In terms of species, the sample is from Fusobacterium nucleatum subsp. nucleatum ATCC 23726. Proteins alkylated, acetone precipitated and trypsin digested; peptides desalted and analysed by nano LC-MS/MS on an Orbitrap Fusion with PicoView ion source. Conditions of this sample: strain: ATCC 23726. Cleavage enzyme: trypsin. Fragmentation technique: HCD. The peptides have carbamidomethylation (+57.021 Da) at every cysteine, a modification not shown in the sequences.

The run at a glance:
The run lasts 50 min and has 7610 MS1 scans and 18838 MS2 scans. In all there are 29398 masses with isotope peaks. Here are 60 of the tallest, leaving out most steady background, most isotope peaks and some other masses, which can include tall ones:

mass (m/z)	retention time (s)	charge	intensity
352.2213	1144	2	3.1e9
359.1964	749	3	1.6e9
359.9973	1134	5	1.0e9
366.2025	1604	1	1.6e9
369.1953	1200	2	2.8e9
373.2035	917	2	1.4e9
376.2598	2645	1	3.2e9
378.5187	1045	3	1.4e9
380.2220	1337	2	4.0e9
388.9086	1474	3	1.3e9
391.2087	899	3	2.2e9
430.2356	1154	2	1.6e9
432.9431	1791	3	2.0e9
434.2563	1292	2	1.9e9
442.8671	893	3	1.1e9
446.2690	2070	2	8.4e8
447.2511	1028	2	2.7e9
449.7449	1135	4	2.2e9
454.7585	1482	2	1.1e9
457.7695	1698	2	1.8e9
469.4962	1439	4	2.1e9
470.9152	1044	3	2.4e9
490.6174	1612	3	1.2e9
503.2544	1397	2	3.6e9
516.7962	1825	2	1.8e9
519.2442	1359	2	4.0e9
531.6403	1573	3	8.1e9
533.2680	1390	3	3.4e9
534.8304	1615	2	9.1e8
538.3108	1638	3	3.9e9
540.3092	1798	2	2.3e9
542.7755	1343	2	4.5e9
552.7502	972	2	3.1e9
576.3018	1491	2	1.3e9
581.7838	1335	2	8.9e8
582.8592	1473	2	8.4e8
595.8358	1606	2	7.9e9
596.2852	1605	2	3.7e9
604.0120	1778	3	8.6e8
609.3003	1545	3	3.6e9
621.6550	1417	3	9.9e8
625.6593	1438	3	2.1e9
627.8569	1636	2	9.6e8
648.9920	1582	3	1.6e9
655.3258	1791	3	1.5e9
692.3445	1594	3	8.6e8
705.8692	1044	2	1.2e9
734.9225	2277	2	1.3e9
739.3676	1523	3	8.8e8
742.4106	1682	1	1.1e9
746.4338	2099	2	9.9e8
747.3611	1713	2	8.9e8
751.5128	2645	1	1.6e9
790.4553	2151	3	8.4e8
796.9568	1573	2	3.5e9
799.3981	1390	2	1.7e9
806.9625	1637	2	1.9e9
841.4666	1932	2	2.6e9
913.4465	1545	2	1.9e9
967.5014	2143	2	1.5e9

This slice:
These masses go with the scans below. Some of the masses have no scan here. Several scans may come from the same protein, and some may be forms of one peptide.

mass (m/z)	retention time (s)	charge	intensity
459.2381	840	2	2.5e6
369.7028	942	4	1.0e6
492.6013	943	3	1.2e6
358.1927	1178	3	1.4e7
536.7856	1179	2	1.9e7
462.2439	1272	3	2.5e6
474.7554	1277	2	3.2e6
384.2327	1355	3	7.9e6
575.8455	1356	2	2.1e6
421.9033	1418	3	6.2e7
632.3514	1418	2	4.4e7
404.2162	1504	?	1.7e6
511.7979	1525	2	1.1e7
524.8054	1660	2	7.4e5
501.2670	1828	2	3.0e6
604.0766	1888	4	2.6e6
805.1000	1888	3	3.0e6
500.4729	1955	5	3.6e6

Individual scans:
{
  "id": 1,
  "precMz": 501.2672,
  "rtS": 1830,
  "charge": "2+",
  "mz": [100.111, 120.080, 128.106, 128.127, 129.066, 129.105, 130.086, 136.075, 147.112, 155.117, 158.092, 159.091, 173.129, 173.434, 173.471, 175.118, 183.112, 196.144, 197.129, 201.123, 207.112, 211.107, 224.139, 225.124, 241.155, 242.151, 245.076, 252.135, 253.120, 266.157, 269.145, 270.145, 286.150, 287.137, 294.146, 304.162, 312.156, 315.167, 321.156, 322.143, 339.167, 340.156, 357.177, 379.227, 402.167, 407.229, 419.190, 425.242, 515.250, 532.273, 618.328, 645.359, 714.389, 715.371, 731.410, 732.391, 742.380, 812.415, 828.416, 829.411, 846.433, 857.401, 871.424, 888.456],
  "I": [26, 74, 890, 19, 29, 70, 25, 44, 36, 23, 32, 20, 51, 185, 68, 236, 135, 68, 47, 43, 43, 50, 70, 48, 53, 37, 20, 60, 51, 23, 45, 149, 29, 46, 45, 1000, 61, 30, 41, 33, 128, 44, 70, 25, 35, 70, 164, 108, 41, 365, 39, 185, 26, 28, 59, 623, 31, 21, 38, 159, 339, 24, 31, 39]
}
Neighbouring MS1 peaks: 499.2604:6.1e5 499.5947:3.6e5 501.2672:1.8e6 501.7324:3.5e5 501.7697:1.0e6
Ranking: {"(ac)-INSLLDER": "medium, 80%"}
From: Phenylalanine--tRNA ligase alpha subunit (pheS, Q8RHB4), if the peptide is right
Fragment matches: 175.118 y1, 304.162 y2, 419.190 y3, 532.273 y4, 645.359 y5, 732.391 y6, 846.433 y7, 270.145 b2, 357.177 b3, 158.092 y1-NH3, 286.150 y2-H2O, 287.137 y2-NH3, 402.167 y3-NH3, 515.250 y4-NH3, 828.416 y7-H2O, 829.411 y7-NH3, 252.135 b2-H2O, 253.120 b2-NH3, 339.167 b3-H2O, 128.106 a1, 242.151 a2, 173.129 internal SL-CO, 183.112 internal SL-H2O, 201.123 internal SL, 245.076 internal DE, 315.167 internal NSL

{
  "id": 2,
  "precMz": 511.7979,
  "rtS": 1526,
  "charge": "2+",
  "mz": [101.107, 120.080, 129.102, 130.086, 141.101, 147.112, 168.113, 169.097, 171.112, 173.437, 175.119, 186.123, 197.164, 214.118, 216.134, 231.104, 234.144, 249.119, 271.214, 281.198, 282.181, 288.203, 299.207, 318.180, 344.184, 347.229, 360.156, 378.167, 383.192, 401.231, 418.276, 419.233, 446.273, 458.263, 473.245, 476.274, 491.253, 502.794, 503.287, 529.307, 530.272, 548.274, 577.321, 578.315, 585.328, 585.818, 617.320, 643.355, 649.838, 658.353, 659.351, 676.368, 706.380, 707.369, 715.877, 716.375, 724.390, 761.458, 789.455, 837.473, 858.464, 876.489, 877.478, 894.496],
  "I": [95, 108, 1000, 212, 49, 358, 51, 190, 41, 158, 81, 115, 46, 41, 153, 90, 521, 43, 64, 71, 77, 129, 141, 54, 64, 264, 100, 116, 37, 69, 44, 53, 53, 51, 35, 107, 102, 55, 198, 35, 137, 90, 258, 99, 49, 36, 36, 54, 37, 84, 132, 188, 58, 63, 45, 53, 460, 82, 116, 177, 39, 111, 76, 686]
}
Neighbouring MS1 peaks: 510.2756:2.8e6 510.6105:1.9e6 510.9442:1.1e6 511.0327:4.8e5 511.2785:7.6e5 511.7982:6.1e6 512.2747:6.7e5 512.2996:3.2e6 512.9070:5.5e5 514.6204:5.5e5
Ranking: {"KGIFTELSK": "high, 99%"}
From: Phenylalanine--tRNA ligase alpha subunit (pheS, Q8RHB4)
Fragment matches: 147.112 y1, 234.144 y2, 347.229 y3, 476.274 y4, 577.321 y5, 724.390 y6, 837.473 y7, 419.233 y7++, 894.496 y8, 186.123 b2, 299.207 b3, 446.273 b4, 676.368 b6, 789.455 b7, 876.489 b8, 129.102 y1-H2O, 130.086 y1-NH3, 216.134 y2-H2O, 458.263 y4-H2O, 706.380 y6-H2O, 707.369 y6-NH3, 877.478 y8-NH3, 168.113 b2-H2O, 169.097 b2-NH3, 281.198 b3-H2O, 282.181 b3-NH3, 529.307 b5-H2O, 658.353 b6-H2O, 659.351 b6-NH3, 858.464 b8-H2O, 101.107 a1, 271.214 a3, 761.458 a7, 502.794 prec-H2O++, 503.287 prec-NH3++, 171.112 internal GI, 318.180 internal GIF, 344.184 internal TEL, 360.156 internal FTE-H2O, 378.167 internal FTE, 491.253 internal IFTE, 120.080 imm(F)

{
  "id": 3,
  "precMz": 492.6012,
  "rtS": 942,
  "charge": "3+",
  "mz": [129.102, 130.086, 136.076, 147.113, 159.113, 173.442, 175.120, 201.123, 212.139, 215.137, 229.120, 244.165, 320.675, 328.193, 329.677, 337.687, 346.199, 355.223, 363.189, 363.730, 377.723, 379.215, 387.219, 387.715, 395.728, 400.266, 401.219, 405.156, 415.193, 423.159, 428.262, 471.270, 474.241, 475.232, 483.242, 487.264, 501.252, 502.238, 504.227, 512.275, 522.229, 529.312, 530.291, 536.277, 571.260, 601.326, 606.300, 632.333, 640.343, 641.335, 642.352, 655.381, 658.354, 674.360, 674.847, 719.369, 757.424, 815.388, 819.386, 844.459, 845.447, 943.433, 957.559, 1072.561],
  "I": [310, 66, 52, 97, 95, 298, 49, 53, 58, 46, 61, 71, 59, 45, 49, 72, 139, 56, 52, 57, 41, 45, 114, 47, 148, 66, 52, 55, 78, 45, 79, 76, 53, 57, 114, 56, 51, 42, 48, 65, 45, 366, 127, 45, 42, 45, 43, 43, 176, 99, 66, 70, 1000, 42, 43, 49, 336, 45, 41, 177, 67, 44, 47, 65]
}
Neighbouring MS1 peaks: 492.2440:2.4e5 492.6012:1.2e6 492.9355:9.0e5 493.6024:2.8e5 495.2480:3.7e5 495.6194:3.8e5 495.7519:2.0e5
Ranking: {"KM(ox)KDLSVEERPK": "high, 99%"}
From: Phenylalanine--tRNA ligase alpha subunit (pheS, Q8RHB4)
Fragment matches: 147.113 y1, 244.165 y2, 400.266 y3, 529.312 y4, 658.354 y5, 329.677 y5++, 757.424 y6, 379.215 y6++, 844.459 y7, 1072.561 y9, 674.360 y11++, 632.333 b5, 719.369 b6, 474.241 b8++, 129.102 y1-H2O, 130.086 y1-NH3, 512.275 y4-NH3, 640.343 y5-H2O, 641.335 y5-NH3, 320.675 y5-H2O++, 642.352 y11-CH4SO++, 212.139 b2-CH4SO, 501.252 b4-H2O, 502.238 b4-NH3, 655.381 b6-CH4SO, 401.219 b7-NH3++, 471.270 prec-CH4SO+++, 201.123 internal LS, 229.120 internal DL, 415.193 internal EER

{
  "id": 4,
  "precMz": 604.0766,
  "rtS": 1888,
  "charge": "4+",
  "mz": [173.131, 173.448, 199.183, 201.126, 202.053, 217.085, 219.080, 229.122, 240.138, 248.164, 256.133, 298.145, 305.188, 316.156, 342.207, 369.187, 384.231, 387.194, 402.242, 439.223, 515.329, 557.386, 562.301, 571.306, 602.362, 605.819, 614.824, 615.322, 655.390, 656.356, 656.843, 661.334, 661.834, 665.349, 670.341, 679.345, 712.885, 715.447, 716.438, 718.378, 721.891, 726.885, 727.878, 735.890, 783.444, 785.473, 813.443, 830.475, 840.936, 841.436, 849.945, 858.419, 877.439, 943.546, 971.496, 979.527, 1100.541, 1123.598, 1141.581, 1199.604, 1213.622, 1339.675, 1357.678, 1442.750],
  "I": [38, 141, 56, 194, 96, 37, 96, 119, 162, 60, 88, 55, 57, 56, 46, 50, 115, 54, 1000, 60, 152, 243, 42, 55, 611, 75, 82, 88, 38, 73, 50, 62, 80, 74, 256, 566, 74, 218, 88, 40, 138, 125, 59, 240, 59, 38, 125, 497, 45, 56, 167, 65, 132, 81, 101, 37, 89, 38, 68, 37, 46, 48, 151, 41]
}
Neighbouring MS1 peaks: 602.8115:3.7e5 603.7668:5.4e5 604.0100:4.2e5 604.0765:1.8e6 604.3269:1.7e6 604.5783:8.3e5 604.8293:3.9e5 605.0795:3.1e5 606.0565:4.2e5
Ranking: {"EKELNERLESEIIDISLPGTK": "high, 99%"}
From: Phenylalanine--tRNA ligase alpha subunit (pheS, Q8RHB4)
Fragment matches: 248.164 y2, 305.188 y3, 402.242 y4, 515.329 y5, 602.362 y6, 715.447 y7, 830.475 y8, 387.194 b3, 571.306 b9++, 614.824 b10++, 1357.678 b11, 679.345 b11++, 735.890 b12++, 849.945 b14++, 384.231 y4-H2O, 813.443 y8-NH3, 240.138 b2-H2O, 369.187 b3-H2O, 1123.598 b9-H2O, 562.301 b9-H2O++, 605.819 b10-H2O++, 1339.675 b11-H2O, 670.341 b11-H2O++, 726.885 b12-H2O++, 840.936 b14-H2O++, 841.436 b14-NH3++, 173.131 internal IS-CO, 201.126 internal IS, 217.085 internal ES, 229.122 internal ID, 256.133 internal PGT, 298.145 internal DIS-H2O, 316.156 internal DIS, 342.207 internal IID, 615.322 b10++ isotope

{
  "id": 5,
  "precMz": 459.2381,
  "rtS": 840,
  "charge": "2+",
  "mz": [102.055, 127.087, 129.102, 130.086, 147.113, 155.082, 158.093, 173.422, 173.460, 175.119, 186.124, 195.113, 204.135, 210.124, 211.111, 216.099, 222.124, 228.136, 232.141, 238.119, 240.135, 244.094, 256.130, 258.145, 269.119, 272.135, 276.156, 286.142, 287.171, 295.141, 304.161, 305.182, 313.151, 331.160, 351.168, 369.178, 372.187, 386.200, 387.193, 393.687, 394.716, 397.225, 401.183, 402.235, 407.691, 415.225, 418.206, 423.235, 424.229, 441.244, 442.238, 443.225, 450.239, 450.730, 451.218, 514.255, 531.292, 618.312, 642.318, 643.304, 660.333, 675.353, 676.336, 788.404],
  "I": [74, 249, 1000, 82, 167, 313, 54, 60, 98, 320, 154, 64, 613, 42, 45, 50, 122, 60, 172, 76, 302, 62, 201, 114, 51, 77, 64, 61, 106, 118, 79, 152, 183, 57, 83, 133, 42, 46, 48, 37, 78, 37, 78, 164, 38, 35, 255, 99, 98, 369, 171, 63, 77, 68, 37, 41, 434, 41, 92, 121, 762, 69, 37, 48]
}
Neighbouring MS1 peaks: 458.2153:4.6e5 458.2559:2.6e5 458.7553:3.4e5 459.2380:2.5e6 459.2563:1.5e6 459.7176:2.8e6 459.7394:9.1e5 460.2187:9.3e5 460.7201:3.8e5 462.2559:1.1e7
Ranking: {"EKELNER": "high, 99%"}
From: Phenylalanine--tRNA ligase alpha subunit (pheS, Q8RHB4)
Fragment matches: 175.119 y1, 304.161 y2, 418.206 y3, 531.292 y4, 660.333 y5, 394.716 y6++, 258.145 b2, 387.193 b3, 372.187 b6++, 158.093 y1-NH3, 401.183 y3-NH3, 514.255 y4-NH3, 642.318 y5-H2O, 643.304 y5-NH3, 386.200 y6-NH3++, 240.135 b2-H2O, 369.178 b3-H2O, 102.055 a1, 450.239 prec-H2O++, 450.730 prec-NH3++

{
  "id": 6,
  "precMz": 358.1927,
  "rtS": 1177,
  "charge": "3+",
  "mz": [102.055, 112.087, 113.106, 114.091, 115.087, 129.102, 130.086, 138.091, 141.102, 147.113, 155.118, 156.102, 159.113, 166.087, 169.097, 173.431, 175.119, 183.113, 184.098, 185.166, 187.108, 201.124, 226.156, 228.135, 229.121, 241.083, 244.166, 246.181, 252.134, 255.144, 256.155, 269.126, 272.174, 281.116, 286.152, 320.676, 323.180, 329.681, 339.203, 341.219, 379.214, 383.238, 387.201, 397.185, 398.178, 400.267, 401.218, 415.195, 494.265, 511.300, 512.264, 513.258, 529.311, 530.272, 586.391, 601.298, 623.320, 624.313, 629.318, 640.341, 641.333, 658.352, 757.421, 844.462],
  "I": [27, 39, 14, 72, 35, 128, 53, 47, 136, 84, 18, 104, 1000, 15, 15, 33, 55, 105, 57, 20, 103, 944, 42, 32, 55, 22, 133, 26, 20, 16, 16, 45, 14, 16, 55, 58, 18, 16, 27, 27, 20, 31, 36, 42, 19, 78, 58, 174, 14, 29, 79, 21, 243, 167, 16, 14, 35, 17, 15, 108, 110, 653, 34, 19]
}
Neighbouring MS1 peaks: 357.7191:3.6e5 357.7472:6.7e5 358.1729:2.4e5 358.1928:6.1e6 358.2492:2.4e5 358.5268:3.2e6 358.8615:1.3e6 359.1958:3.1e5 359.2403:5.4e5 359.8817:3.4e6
Relative to scan 3, this peptide measures about 403.23 Da lighter. Shared peaks include scan 3's y2, y3, y4, y5, y5++, y6, y6++ and y7.
Ranking: {"DLSVEERPK": "high, 99%"}
From: Phenylalanine--tRNA ligase alpha subunit (pheS, Q8RHB4)
Fragment matches: 147.113 y1, 244.166 y2, 400.267 y3, 529.311 y4, 658.352 y5, 329.681 y5++, 757.421 y6, 379.214 y6++, 844.462 y7, 229.121 b2, 129.102 y1-H2O, 130.086 y1-NH3, 226.156 y2-H2O, 383.238 y3-NH3, 511.300 y4-H2O, 256.155 y4-H2O++, 640.341 y5-H2O, 641.333 y5-NH3, 320.676 y5-H2O++, 201.124 a2, 159.113 internal SV-CO, 169.097 internal SV-H2O, 187.108 internal SV, 286.152 internal ER, 397.185 internal EER-H2O, 415.195 internal EER, 102.055 imm(E), 112.087 imm(R-NH3)

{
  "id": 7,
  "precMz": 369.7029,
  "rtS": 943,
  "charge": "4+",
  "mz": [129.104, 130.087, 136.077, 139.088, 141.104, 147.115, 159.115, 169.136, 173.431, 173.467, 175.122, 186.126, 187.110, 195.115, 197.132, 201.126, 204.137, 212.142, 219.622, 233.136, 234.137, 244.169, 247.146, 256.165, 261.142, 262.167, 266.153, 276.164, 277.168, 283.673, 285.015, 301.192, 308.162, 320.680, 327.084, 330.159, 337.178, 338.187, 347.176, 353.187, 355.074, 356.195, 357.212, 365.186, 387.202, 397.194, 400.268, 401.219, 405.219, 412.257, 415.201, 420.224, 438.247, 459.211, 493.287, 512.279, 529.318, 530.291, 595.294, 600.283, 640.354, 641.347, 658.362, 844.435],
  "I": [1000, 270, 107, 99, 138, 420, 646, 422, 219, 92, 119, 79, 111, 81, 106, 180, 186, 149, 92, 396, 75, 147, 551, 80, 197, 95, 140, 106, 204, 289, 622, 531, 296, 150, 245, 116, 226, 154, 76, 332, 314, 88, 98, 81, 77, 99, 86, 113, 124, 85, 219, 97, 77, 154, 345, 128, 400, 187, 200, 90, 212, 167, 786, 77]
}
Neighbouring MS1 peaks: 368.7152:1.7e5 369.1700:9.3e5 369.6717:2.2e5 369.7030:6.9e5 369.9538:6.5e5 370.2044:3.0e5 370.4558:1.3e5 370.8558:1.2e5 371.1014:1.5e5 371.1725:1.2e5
The same neutral mass as scan 3, in a different charge state and at about the same time. Shared peaks include that scan's y1, y2, y3, y4 and y5.
Ranking: {"KM(ox)KDLSVEERPK": "fairly high, 90%"}
From: Phenylalanine--tRNA ligase alpha subunit (pheS, Q8RHB4)
Fragment matches: 147.115 y1, 244.169 y2, 400.268 y3, 529.318 y4, 658.362 y5, 129.104 y1-H2O, 130.087 y1-NH3, 640.354 y5-H2O, 320.680 y5-H2O++, 212.142 b2-CH4SO, 401.219 b7-NH3++, 415.201 internal EER

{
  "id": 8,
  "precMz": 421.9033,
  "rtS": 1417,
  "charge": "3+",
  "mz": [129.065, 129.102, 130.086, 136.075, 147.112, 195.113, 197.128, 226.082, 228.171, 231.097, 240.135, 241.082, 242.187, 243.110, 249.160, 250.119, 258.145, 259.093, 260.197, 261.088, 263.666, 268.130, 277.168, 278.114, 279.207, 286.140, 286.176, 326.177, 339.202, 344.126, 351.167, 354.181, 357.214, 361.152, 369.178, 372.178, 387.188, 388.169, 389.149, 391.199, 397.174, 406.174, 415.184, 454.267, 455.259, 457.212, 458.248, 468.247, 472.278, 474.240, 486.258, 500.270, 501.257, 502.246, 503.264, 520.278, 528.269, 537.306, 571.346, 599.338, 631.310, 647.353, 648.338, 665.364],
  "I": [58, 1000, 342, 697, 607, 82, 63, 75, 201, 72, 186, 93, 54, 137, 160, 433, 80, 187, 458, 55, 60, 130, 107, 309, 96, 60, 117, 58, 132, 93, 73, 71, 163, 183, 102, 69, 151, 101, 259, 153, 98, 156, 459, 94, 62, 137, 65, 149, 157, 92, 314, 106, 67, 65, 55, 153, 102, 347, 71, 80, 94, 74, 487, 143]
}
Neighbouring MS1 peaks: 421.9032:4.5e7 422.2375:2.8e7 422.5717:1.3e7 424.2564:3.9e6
Ranking: {"VKEEIQNYIK": "high, 99%"}
From: a variant or close relative of Phenylalanine--tRNA ligase alpha subunit (pheS, Q8RHB4)
Fragment matches: 147.112 y1, 260.197 y2, 537.306 y4, 665.364 y5, 228.171 b2, 357.214 b3, 486.258 b4, 599.338 b5, 129.102 y1-H2O, 130.086 y1-NH3, 242.187 y2-H2O, 520.278 y4-NH3, 648.338 y5-NH3, 339.202 b3-H2O, 468.247 b4-H2O, 571.346 a5, 369.178 internal KEE-H2O, 372.178 internal EEI, 387.188 internal KEE, 391.199 internal NYI, 406.174 internal QNY, 500.270 internal KEEI, 136.075 imm(Y)

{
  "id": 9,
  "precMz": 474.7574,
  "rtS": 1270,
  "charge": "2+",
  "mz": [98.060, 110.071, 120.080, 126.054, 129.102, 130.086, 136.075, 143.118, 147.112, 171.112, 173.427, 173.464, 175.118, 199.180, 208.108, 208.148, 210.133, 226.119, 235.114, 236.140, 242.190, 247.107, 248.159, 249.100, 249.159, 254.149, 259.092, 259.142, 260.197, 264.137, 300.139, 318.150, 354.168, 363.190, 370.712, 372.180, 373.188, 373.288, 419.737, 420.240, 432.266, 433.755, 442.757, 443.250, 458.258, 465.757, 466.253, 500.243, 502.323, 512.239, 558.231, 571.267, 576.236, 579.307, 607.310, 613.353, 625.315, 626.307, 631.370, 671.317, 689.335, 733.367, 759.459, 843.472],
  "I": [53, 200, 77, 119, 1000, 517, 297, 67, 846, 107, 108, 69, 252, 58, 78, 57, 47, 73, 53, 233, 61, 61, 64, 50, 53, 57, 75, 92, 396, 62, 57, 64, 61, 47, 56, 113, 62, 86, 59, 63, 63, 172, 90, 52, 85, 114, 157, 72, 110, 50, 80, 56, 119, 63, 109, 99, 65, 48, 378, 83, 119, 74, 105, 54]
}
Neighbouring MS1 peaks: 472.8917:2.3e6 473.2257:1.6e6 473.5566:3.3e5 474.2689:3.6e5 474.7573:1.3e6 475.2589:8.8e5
Ranking: {"(ac)-M(ox)KEEILK": "high, 99%"}
From: Phenylalanine--tRNA ligase alpha subunit (pheS, Q8RHB4)
Fragment matches: 147.112 y1, 260.197 y2, 373.288 y3, 502.323 y4, 631.370 y5, 759.459 y6, 318.150 b2, 576.236 b4, 129.102 y1-H2O, 130.086 y1-NH3, 613.353 y5-H2O, 254.149 b2-CH4SO, 300.139 b2-H2O, 512.239 b4-CH4SO, 558.231 b4-H2O, 671.317 b5-H2O, 442.757 prec-CH4SO++, 465.757 prec-H2O++, 466.253 prec-NH3++, 354.168 internal EEI-H2O, 372.180 internal EEI

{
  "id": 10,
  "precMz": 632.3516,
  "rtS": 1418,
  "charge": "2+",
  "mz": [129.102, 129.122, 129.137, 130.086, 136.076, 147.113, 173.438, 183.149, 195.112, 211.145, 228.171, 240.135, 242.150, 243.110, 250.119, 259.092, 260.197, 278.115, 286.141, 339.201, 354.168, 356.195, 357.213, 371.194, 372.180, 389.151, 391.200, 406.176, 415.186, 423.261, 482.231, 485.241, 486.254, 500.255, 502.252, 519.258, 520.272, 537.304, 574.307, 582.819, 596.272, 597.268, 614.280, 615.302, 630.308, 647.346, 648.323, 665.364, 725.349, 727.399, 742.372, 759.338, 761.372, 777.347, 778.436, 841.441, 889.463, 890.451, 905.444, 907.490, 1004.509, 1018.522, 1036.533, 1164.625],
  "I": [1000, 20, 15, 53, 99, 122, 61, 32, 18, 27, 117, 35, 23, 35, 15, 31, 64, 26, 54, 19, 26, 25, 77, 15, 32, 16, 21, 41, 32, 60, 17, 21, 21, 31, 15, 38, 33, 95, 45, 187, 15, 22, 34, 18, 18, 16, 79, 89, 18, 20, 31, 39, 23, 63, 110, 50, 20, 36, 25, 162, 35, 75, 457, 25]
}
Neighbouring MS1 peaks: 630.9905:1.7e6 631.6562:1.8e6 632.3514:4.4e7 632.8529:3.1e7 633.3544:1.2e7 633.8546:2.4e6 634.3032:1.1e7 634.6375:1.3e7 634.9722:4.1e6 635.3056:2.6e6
Same neutral mass as scan 8, in a different charge state and at about the same time. Recurring here: that scan's b2, b3, b4, y1, y2, y4 and y5.
Ranking: {"VKEEIQNYIK": "high, 99%"}
From: a variant or close relative of Phenylalanine--tRNA ligase alpha subunit (pheS, Q8RHB4)
Fragment matches: 147.113 y1, 260.197 y2, 423.261 y3, 537.304 y4, 665.364 y5, 907.490 y7, 1036.533 y8, 1164.625 y9, 582.819 y9++, 228.171 b2, 357.213 b3, 486.254 b4, 727.399 b6, 841.441 b7, 1004.509 b8, 129.102 y1-H2O, 130.086 y1-NH3, 520.272 y4-NH3, 1018.522 y8-H2O, 574.307 y9-NH3++, 211.145 b2-NH3, 339.201 b3-H2O, 242.150 internal IQ, 243.110 internal QN, 250.119 internal NY-CO, 259.092 internal EE, 278.115 internal NY, 354.168 internal EEI-H2O, 356.195 internal IQN, 371.194 internal EIQ, 372.180 internal EEI, 391.200 internal NYI, 519.258 internal IQNY, 136.076 imm(Y)

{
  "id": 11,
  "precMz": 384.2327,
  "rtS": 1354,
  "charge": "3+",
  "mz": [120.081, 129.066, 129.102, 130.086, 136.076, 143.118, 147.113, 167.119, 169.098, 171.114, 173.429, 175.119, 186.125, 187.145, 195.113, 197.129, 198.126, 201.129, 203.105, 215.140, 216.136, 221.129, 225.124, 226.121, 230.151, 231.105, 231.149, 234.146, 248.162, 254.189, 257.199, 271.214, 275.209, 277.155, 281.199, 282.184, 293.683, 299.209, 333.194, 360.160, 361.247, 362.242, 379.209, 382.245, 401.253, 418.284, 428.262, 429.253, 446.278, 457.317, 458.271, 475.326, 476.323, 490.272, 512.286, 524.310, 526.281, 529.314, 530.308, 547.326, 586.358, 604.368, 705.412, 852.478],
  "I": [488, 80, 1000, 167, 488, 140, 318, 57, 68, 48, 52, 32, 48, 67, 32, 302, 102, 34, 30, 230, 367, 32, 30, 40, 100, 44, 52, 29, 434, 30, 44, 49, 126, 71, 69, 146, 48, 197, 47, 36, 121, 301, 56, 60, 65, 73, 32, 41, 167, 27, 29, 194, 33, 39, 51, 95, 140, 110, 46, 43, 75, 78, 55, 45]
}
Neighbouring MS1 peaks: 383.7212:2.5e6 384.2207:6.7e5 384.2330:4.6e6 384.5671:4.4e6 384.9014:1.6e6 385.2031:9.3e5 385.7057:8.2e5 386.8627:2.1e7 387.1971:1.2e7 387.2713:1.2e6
Against scan 2, this peptide measures about 128.10 Da heavier. The peaks in common include that scan's b2, b3, b4 and y1. Moved by the same mass: scan 2's y2 to 362.242 (y3 here), y3 to 475.326 (y4 here), y4 to 604.368 (y5 here), y5 to 705.412 (y6 here), y6 to 852.478 (y7 here).
Ranking: {"KGIFTELSKK": "high, 99%"}
From: Phenylalanine--tRNA ligase alpha subunit (pheS, Q8RHB4)
Fragment matches: 147.113 y1, 275.209 y2, 362.242 y3, 475.326 y4, 604.368 y5, 705.412 y6, 852.478 y7, 186.125 b2, 299.209 b3, 446.278 b4, 547.326 b5, 129.102 y1-H2O, 130.086 y1-NH3, 257.199 y2-H2O, 457.317 y4-H2O, 586.358 y5-H2O, 293.683 y5-H2O++, 169.098 b2-NH3, 281.199 b3-H2O, 282.184 b3-NH3, 428.262 b4-H2O, 429.253 b4-NH3, 529.314 b5-H2O, 271.214 a3, 418.284 a4, 120.081 imm(F)

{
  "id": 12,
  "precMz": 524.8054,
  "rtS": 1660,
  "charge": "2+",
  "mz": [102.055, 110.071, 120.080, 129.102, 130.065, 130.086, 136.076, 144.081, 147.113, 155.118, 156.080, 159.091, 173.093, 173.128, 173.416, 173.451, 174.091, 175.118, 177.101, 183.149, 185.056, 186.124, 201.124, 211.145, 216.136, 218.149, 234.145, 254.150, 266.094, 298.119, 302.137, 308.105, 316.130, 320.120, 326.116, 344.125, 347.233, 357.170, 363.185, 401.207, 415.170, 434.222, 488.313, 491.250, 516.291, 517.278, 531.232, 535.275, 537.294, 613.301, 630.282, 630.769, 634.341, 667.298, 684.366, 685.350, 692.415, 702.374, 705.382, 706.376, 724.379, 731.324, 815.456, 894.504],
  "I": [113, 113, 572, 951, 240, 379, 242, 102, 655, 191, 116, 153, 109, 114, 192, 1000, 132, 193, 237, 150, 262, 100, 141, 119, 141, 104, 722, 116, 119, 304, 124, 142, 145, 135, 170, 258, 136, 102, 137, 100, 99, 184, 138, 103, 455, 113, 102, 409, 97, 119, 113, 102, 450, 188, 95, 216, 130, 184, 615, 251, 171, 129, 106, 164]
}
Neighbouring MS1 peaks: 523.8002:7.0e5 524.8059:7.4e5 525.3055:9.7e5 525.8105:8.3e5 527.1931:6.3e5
Against scan 2, the neutral mass is about 26.01 Da heavier. The peaks in common include that scan's y1, y2, y3, y6 and y8. Shifted by that mass: that scan's b6 to 702.374, b7 to 815.456.
Ranking: {"(+26)-KGIFTELSK": "fairly high, 85%"}
From: Phenylalanine--tRNA ligase alpha subunit (pheS, Q8RHB4)
Fragment matches: 147.113 y1, 234.145 y2, 347.233 y3, 724.379 y6, 894.504 y8, 155.118 b1, 702.374 b6, 815.456 b7, 129.102 y1-H2O, 130.086 y1-NH3, 216.136 y2-H2O, 706.376 y6-H2O, 684.366 b6-H2O, 685.350 b6-NH3, 516.291 prec-NH3++, 491.250 internal IFTE, 102.055 imm(E), 120.080 imm(F)

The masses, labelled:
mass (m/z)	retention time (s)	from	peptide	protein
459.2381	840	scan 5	EKELNER	pheS
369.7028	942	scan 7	KM(ox)KDLSVEERPK	pheS
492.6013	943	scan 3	KM(ox)KDLSVEERPK	pheS
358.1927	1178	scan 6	DLSVEERPK	pheS
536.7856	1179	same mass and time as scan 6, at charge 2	DLSVEERPK	pheS
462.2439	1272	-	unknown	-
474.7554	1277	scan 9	(ac)-M(ox)KEEILK	pheS
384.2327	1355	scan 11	KGIFTELSKK	pheS
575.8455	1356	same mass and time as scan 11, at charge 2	KGIFTELSKK	pheS
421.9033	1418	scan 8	VKEEIQNYIK	a variant or close relative of pheS
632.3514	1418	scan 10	VKEEIQNYIK	a variant or close relative of pheS
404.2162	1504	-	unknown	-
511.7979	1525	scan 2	KGIFTELSK	pheS
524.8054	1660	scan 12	(+26)-KGIFTELSK	pheS
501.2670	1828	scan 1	(ac)-INSLLDER (uncertain)	pheS, if the peptide is right
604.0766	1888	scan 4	EKELNERLESEIIDISLPGTK	pheS
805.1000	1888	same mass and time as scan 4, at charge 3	EKELNERLESEIIDISLPGTK	pheS
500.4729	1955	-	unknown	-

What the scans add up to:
- Scans 2, 3, 4, 5, 6, 7, 8, 9, 10, 11 and 12: 8 peptides of Phenylalanine--tRNA ligase alpha subunit (pheS, Q8RHB4) or of its close relatives. Scan 1 may belong here too.